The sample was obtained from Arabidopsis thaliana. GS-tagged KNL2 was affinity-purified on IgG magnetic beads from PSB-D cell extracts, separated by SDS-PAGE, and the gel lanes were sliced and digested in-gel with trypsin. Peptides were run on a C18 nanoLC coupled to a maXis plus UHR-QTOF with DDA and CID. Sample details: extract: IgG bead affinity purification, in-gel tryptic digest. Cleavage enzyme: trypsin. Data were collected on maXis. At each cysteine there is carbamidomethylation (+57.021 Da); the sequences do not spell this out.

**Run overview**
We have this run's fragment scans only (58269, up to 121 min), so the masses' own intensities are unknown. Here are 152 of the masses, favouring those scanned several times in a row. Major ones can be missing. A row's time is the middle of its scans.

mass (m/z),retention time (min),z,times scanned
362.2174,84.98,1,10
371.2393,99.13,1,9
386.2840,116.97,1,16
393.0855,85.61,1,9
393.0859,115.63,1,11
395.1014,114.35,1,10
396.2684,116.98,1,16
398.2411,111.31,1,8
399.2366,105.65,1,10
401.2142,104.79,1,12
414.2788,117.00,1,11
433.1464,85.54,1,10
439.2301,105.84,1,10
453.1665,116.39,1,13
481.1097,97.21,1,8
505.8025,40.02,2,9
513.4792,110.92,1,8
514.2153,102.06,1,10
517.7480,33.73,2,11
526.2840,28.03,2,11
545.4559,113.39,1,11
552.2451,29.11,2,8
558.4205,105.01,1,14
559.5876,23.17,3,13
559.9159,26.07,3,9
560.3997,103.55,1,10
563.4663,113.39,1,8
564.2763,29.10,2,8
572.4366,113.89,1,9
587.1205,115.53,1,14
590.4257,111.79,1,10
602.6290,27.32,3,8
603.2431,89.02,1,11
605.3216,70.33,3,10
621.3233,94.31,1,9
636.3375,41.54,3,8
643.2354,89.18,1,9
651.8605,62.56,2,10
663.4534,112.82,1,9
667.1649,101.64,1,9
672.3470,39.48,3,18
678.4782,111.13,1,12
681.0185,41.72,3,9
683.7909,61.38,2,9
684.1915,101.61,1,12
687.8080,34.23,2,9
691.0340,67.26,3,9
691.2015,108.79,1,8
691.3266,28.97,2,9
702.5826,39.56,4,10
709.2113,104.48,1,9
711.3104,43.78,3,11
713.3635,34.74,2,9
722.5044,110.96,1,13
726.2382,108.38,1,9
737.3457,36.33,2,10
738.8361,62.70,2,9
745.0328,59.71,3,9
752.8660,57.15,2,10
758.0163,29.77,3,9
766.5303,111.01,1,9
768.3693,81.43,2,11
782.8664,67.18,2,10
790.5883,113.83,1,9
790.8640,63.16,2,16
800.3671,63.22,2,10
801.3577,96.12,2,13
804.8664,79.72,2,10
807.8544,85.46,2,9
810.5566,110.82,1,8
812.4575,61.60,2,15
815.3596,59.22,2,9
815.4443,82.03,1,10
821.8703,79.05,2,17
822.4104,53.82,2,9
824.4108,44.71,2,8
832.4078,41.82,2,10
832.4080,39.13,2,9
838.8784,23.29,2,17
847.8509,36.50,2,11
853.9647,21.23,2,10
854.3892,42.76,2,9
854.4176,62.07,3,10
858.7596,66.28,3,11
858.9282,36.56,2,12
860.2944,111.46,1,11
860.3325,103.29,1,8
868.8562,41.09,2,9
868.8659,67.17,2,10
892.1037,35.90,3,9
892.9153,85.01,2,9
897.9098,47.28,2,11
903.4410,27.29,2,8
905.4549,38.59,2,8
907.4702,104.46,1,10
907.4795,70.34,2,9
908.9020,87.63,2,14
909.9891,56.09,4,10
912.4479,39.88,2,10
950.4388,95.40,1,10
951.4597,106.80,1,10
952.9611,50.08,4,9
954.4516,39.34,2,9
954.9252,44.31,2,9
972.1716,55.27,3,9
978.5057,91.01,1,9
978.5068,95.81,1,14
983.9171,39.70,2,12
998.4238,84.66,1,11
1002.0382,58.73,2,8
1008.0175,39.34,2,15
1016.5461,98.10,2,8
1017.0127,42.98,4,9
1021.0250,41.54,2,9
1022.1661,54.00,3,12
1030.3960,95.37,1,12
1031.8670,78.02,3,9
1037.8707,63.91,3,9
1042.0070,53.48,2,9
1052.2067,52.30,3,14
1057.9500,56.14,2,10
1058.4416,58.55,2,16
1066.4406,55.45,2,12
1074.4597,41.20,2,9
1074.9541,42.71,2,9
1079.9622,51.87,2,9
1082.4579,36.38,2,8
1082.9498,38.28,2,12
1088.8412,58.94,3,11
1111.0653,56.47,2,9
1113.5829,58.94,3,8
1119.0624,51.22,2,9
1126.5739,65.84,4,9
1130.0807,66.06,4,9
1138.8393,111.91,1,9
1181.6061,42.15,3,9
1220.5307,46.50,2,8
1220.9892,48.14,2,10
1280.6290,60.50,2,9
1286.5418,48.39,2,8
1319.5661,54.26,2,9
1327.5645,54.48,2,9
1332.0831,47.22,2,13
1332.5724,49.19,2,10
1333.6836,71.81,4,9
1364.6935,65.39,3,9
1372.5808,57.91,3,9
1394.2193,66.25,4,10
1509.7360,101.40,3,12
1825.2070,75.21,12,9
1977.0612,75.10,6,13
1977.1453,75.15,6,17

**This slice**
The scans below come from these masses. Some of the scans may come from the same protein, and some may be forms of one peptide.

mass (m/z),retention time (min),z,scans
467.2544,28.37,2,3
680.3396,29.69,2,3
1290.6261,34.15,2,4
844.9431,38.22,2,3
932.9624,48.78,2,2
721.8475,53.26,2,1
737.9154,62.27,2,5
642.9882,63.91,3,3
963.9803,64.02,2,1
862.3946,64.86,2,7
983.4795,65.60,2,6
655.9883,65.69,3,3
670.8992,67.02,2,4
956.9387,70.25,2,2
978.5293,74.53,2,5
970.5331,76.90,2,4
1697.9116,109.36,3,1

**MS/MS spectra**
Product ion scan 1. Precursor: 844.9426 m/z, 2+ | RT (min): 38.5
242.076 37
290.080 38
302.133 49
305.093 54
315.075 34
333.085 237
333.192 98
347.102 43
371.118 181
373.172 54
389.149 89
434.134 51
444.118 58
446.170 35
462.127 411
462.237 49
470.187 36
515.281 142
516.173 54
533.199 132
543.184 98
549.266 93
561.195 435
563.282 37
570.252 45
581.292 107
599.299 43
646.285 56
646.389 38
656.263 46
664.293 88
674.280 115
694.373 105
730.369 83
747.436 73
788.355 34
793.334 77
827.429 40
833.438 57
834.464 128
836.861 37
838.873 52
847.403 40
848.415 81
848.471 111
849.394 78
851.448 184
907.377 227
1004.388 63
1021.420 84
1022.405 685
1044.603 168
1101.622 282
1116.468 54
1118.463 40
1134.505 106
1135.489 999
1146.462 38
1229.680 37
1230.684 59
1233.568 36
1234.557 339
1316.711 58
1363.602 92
Ion assignments: 646.389 y6, 747.436 y7, 834.464 y8, 1044.603 y10, 1101.622 y11, 1229.680 y12, 1316.711 y13, 694.373 y14^2, 302.133 b3, 373.172 b4, 570.252 b6-18
Best hit: SVDASQGPISTTASVIR, probability 90%

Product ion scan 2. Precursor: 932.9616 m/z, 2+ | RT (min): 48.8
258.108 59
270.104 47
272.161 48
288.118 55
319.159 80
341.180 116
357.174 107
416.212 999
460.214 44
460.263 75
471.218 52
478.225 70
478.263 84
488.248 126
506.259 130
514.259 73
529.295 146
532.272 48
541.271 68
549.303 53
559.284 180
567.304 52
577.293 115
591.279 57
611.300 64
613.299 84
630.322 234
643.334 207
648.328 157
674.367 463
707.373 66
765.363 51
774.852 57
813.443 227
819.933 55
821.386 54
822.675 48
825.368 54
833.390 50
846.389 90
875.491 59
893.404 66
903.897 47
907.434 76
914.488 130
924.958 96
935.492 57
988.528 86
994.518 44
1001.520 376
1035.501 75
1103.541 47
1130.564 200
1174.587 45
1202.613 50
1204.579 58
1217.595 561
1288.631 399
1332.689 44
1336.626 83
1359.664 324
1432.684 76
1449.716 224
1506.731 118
Ion assignments: 319.159 y3, 416.212 y4, 529.295 y5, 643.334 y6, 813.443 y8, 914.488 y9, 1001.520 y10, 1130.564 y11, 1217.595 y12, 1288.631 y13, 1359.664 y14, 1506.731 y15, 272.161 b3, 506.259 b5, 577.293 b6, 648.328 b7, 1336.626 b14, 1449.716 b15, 341.180 b4-18, 488.248 b5-18, 559.284 b6-18, 630.322 b7-18, 846.389 b9-18, 1204.579 b13-18, 1432.684 b15-17, 478.263 a5, 549.303 a6, 270.104 int. PGD, 288.118 int. ASE
Best hit: GLTSFAASESTGLNLPGDK, probability 99%

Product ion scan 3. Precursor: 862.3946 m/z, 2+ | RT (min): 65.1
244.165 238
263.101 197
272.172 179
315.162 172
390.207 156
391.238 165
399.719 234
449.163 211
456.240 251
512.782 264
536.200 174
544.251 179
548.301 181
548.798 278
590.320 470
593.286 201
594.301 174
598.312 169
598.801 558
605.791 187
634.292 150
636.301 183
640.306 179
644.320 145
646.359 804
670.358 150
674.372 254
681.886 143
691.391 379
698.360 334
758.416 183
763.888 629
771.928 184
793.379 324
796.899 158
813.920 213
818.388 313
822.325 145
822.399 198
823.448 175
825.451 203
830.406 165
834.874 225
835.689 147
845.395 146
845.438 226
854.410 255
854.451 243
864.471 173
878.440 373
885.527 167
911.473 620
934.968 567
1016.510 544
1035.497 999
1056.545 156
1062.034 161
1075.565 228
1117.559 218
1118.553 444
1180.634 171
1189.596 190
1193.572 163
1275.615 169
Ion assignments: 244.165 y2, 391.238 y3, 593.286 y5, 1016.510 y8, 1117.559 y9, 1275.615 y11, 263.101 b2, 449.163 b4, 536.200 b5
Best hit: FDADSATYFLDSFPK, probability 90%

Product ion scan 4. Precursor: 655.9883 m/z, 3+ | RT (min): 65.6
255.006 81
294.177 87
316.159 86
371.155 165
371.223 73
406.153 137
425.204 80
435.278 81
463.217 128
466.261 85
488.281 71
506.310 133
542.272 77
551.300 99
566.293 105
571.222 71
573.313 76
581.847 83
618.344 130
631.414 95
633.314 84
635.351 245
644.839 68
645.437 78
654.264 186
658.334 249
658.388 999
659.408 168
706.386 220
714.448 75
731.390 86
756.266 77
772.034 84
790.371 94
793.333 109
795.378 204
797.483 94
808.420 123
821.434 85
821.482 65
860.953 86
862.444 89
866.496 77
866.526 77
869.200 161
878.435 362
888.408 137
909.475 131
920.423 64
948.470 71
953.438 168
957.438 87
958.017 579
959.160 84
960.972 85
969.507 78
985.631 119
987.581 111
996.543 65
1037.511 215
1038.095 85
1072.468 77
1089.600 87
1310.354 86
Ion assignments: 506.310 y4, 635.351 y5, 706.386 y6, 878.435 y8, 888.408 b8, 644.839 y12-18^2, 957.438 b9-18
Best hit: EQFPGTDISLGDAEAIFR, probability 90%

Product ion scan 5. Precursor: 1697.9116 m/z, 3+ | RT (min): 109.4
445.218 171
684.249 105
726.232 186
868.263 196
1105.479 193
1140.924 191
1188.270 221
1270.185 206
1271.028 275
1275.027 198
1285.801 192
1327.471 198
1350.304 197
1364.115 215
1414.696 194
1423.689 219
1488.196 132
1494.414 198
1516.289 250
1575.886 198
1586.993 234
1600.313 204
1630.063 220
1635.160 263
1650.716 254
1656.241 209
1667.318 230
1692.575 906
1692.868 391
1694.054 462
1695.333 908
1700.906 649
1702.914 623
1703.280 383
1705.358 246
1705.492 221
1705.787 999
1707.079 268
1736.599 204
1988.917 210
Ion assignments: nothing assigned
Best hit: no reliable match

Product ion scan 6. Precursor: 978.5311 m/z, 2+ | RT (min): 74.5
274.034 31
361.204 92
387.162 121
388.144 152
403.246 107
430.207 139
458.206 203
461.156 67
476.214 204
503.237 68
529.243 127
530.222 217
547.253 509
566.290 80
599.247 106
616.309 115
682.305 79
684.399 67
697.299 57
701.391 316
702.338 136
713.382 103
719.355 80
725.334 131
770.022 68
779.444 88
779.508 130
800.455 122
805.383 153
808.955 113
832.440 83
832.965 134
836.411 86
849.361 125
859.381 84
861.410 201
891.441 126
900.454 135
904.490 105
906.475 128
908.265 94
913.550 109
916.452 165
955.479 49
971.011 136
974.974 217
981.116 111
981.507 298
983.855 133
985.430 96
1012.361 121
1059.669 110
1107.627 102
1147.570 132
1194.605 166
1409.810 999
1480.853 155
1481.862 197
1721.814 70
Ion assignments: 701.391 y7, 800.455 y8, 913.550 y9, 1409.810 y14, 1480.853 y15, 476.214 b4, 547.253 b5, 458.206 b4-18, 529.243 b5-18, 530.222 b5-17, 1481.862 y15+i
Best hit: M[+15.9949]NTIAPNLTALVGELVGAR, probability 90%

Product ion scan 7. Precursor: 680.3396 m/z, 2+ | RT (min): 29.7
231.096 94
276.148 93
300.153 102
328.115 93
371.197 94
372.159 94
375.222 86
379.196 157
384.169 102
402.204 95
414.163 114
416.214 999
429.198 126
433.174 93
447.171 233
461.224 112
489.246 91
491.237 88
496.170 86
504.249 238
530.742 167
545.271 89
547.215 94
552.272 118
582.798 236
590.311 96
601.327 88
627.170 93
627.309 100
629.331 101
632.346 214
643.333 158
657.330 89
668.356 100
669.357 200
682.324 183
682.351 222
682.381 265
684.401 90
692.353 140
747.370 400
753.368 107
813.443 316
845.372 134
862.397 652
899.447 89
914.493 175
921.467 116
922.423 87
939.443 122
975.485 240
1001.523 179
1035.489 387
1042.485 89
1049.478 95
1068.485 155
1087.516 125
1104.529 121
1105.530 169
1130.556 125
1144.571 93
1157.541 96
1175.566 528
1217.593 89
Relative to scan 2, the neutral mass is about 505.24 Da lighter. Shared peaks include that scan's y4, y6, y8, y9, y10, y11 and y12.
Ion assignments: 416.214 y4, 643.333 y6, 813.443 y8, 914.493 y9, 1001.523 y10, 1130.556 y11, 1217.593 y12
Best hit: AASESTGLNLPGDK, probability 99%

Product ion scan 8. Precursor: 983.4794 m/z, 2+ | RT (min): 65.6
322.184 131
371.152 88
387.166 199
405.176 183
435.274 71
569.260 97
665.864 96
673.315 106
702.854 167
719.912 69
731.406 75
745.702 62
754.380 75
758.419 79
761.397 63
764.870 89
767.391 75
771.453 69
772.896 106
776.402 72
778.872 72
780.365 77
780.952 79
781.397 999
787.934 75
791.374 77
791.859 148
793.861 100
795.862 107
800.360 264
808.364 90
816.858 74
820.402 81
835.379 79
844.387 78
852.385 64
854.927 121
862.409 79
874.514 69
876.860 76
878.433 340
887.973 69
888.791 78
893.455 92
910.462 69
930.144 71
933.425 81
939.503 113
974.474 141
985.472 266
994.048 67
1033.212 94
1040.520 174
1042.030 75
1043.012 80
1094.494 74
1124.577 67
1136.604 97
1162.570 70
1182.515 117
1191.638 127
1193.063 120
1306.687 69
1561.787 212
Ion assignments: 322.184 y2, 435.274 y3, 878.433 y8, 1191.638 y11, 1306.687 y12, 1561.787 y15, 781.397 y15^2, 854.927 y16^2, 405.176 b3, 772.896 y15-17^2, 910.462 y17-17^2, 387.166 b3-18, 974.474 prec-18^2
Best hit: EQFPGTDISLGDAEAIFR, probability 90%

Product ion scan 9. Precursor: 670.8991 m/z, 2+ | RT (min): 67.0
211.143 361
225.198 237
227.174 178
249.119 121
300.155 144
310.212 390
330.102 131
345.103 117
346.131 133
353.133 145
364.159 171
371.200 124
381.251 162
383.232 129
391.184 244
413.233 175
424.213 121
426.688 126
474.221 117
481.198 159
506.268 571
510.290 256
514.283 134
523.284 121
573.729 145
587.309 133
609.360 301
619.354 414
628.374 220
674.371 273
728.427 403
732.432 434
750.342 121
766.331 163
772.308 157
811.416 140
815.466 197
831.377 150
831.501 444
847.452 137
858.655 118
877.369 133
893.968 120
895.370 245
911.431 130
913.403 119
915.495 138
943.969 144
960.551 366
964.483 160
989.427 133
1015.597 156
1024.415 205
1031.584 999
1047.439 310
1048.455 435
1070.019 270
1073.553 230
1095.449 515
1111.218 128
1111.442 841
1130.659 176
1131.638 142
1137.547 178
Ion assignments: 506.268 y4, 619.354 y5, 732.432 y6, 831.501 y7, 960.551 y8, 1031.584 y9, 1130.659 y10, 211.143 b2, 310.212 b3, 381.251 b4, 510.290 b5, 609.360 b6, 300.155 int. VAE
Best hit: [+26.0157]-LAVAEVLLPAYR, probability 85%

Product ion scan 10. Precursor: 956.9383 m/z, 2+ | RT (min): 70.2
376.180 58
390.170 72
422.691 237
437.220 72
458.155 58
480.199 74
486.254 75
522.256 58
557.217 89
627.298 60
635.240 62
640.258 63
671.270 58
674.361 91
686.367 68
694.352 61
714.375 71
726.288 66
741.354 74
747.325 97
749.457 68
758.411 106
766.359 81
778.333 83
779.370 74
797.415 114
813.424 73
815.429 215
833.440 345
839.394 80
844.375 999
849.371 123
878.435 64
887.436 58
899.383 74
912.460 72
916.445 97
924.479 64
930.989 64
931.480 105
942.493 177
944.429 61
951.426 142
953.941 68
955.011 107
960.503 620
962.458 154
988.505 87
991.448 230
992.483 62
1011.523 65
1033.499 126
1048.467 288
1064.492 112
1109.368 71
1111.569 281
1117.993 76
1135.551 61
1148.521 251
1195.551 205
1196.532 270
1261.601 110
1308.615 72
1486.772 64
Ion assignments: 376.180 y3, 778.333 y6, 849.371 y7, 962.458 y8, 1033.499 y9, 1148.521 y10, 1261.601 y11, 951.426 b8, 1064.492 b9, 1135.551 b10, 944.429 y8-18, 635.240 b5-17
Best hit: DFFNQIDALACLEDNK, probability 90%

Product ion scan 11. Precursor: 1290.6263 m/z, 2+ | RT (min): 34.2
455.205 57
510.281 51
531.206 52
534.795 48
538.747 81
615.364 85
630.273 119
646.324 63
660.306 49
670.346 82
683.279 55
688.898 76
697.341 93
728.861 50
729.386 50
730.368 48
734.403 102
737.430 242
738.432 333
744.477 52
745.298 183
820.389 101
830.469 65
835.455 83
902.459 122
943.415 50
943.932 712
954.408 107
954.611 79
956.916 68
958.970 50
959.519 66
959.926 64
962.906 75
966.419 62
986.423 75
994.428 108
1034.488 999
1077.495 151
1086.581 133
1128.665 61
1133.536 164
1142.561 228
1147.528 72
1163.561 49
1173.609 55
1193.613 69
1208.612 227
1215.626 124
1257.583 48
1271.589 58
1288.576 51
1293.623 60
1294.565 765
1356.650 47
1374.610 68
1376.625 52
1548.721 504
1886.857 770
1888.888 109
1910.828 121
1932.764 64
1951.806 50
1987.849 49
Ion assignments: 820.389 y9, 1086.581 b11, 1173.609 b12, 670.346 b7-17, 1356.650 b15-18
Best hit: ILQSSSAQGLTSSGGGSLEGGNSSGVSR, probability 60%

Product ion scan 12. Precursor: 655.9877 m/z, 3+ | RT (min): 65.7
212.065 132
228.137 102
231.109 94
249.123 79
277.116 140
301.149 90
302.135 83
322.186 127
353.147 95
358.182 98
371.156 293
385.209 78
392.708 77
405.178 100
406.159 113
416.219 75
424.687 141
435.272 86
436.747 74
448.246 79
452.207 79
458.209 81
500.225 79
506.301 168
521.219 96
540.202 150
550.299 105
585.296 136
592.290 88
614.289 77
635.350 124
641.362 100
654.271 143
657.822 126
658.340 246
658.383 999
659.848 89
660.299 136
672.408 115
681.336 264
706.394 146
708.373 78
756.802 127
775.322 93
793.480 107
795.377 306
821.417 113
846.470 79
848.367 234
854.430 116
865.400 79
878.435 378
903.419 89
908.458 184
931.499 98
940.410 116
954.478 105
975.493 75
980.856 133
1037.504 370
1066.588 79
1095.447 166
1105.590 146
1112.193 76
Same precursor as scan 4 and at about the same time. The peaks in common include that scan's y4, y5, y6 and y8.
Ion assignments: 322.186 y2, 435.272 y3, 506.301 y4, 635.350 y5, 706.394 y6, 821.417 y7, 878.435 y8, 405.178 b3, 660.299 b6, 775.322 b7
Best hit: EQFPGTDISLGDAEAIFR, probability 99%

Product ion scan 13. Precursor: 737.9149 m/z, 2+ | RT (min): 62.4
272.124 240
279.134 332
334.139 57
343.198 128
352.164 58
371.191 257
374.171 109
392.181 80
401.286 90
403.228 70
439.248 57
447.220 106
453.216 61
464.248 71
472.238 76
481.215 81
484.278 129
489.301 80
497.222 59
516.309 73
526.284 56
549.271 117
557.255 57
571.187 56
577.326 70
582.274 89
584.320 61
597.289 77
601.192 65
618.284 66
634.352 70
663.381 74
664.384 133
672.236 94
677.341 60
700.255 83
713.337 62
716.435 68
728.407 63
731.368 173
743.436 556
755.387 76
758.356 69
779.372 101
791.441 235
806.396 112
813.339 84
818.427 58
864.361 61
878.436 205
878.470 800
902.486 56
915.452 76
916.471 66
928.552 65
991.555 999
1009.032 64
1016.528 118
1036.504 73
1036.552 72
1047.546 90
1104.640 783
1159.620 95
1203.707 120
Ion assignments: 401.286 y3, 516.309 y4, 663.381 y5, 791.441 y6, 878.470 y7, 991.555 y8, 1104.640 y9, 1203.707 y10, 272.124 b3, 371.191 b4, 484.278 b5, 343.198 a4
Best hit: AAEVILSQFDLLR, probability 99%

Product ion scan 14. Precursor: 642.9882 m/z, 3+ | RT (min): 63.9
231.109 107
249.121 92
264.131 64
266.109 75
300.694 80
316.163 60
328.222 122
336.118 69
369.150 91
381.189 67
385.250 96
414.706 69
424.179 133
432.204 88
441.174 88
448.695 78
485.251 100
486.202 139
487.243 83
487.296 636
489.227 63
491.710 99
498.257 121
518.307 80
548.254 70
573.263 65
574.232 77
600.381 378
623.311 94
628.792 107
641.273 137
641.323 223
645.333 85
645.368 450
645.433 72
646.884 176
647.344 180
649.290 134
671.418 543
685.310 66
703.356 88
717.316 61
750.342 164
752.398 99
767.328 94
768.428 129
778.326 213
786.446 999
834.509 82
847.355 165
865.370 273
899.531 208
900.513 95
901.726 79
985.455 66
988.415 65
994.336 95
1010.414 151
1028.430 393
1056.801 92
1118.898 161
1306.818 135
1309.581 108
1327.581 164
Ion assignments: 487.296 y4, 600.381 y5, 300.694 y5^2, 671.418 y6, 786.446 y7, 899.531 y8, 649.290 b6, 778.326 b7, 865.370 b8, 1028.430 b9, 1327.581 b12, 768.428 y7-18, 847.355 b8-18, 424.179 b8-18^2, 1010.414 b9-18, 1309.581 b12-18, 750.342 a7
Best hit: GPHEDLESYLDAIAQLR, probability 99%

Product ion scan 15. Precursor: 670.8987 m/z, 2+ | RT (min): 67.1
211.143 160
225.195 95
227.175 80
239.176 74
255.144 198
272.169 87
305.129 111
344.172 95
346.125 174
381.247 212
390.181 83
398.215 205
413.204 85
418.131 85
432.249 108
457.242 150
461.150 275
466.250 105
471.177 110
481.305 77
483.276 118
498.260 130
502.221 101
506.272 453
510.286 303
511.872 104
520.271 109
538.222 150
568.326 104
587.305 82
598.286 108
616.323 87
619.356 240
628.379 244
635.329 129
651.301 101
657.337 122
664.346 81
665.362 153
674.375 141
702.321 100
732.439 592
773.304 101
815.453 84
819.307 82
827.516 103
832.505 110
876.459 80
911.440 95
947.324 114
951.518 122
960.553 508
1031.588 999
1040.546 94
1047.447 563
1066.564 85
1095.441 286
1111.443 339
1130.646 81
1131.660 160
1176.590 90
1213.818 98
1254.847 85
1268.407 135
The same precursor as scan 9 and at about the same time. The peaks in common include that scan's b4, b5, y4, y5, y6, y8, y9 and y10.
Ion assignments: 506.272 y4, 619.356 y5, 732.439 y6, 960.553 y8, 1031.588 y9, 1130.646 y10, 211.143 b2, 381.247 b4, 510.286 b5
Best hit: [+26.0157]-LAVAEVLLPAYR, probability 85%

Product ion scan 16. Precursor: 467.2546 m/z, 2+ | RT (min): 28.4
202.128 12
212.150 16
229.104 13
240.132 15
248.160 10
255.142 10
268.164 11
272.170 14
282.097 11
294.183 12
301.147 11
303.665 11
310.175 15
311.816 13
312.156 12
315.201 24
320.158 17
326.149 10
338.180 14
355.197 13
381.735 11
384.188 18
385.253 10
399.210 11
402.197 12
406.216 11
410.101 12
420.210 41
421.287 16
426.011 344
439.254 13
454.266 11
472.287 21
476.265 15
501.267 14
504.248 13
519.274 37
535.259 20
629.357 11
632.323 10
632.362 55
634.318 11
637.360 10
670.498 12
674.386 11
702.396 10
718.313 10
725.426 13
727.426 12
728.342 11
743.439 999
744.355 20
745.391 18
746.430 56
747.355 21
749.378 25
Ion assignments: 420.210 y4, 519.274 y5, 632.362 y6, 402.197 y4-18, 501.267 y5-18
Best hit: FGPLVESGK, probability 90%

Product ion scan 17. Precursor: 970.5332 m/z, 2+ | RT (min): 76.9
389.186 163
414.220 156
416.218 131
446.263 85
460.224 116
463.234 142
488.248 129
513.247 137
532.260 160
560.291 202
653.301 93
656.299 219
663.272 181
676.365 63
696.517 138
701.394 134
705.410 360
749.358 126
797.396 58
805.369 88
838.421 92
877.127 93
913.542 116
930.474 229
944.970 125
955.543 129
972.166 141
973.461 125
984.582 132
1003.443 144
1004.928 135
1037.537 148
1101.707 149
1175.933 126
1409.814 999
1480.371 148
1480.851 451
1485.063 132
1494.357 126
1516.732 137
Compared with scan 6, the neutral mass is about 16.00 Da lighter. The peaks in common include scan 6's y7, y9, y14 and y15. Moved by the same mass: scan 6's b4 to 460.224.
Ion assignments: 701.394 y7, 913.542 y9, 984.582 y10, 1409.814 y14, 705.410 y14^2, 1480.851 y15, 460.224 b4, 513.247 b5-18, 838.421 b8-17
Best hit: MNTIAPNLTALVGELVGAR, probability 90%

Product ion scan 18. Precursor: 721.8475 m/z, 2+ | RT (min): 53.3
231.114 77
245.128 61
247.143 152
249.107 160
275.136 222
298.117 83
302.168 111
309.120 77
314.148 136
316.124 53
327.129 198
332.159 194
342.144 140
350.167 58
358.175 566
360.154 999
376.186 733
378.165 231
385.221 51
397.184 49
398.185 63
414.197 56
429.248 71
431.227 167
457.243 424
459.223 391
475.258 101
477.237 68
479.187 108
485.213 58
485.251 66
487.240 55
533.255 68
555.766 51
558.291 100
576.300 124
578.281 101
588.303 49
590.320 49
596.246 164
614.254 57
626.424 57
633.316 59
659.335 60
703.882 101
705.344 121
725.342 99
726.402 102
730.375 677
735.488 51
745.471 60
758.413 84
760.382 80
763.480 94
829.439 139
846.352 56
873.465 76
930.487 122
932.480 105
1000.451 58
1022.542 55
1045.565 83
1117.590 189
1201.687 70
Ion assignments: 633.316 y5, 730.375 y6, 829.439 y7, 930.487 y8, 327.129 b3, 614.254 b5, 309.120 b3-18, 596.246 b5-18
Best hit: [-17.0265]-QSQWTVPDTELR, probability 90%

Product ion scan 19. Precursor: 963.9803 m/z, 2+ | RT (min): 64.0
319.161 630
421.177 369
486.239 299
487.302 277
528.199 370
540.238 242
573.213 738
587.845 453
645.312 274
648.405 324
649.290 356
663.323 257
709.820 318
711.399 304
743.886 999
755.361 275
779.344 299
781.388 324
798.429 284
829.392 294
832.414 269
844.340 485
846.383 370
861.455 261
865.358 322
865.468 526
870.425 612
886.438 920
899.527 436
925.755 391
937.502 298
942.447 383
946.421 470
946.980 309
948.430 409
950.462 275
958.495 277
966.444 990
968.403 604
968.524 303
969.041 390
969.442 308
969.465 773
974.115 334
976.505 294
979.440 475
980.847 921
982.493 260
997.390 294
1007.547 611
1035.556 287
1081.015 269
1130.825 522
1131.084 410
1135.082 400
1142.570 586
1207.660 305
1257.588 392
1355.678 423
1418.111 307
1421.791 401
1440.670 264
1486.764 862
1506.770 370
Same neutral mass as scan 14, in a different charge state and at about the same time. Recurring here: scan 14's b6, b8, y4 and y8.
Ion assignments: 487.302 y4, 899.527 y8, 1506.770 y13, 421.177 b4, 649.290 b6, 865.358 b8, 1440.670 b13
Best hit: GPHEDLESYLDAIAQLR, probability 90%

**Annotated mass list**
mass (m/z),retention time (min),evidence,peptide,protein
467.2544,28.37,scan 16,FGPLVESGK,EXO70A1
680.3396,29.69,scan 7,AASESTGLNLPGDK,RPN2
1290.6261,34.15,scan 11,ILQSSSAQGLTSSGGGSLEGGNSSGVSR (uncertain),"EXO70A1, if the peptide is right"
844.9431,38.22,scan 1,SVDASQGPISTTASVIR,RPN2
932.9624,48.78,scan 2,GLTSFAASESTGLNLPGDK,RPN2
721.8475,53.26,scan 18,[-17.0265]-QSQWTVPDTELR,EXO70A1
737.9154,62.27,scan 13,AAEVILSQFDLLR,EXO70A1
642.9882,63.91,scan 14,GPHEDLESYLDAIAQLR,EXO70A1
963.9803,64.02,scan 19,GPHEDLESYLDAIAQLR,EXO70A1
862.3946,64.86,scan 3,FDADSATYFLDSFPK,RPN2
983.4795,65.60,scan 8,EQFPGTDISLGDAEAIFR,a variant or close relative of RPN2
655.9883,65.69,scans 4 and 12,EQFPGTDISLGDAEAIFR,a variant or close relative of RPN2
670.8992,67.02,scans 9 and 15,[+26.0157]-LAVAEVLLPAYR,EXO70A1
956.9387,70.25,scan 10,DFFNQIDALACLEDNK,RPN2
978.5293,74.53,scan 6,M[+15.9949]NTIAPNLTALVGELVGAR,NOP5-1 (or a close relative)
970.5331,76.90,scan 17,MNTIAPNLTALVGELVGAR,NOP5-1 (or a close relative)
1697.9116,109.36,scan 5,unknown,-

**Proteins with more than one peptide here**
- Scans 1, 2, 3, 4, 7, 8, 10 and 12: 6 peptides of Dolichyl-diphosphooligosaccharide--protein glycosyltransferase subunit 2 (RPN2, Q93Z16) or of its close relatives.
- Scans 9, 13, 14, 15, 16, 18 and 19: 5 peptides of Exocyst complex component EXO70A1 (EXO70A1, Q9LZD3). These scans cover residues 72-84, 93-109, 566-577, 582-593 and 599-607 of its 638 residues. Scan 11 may belong here too.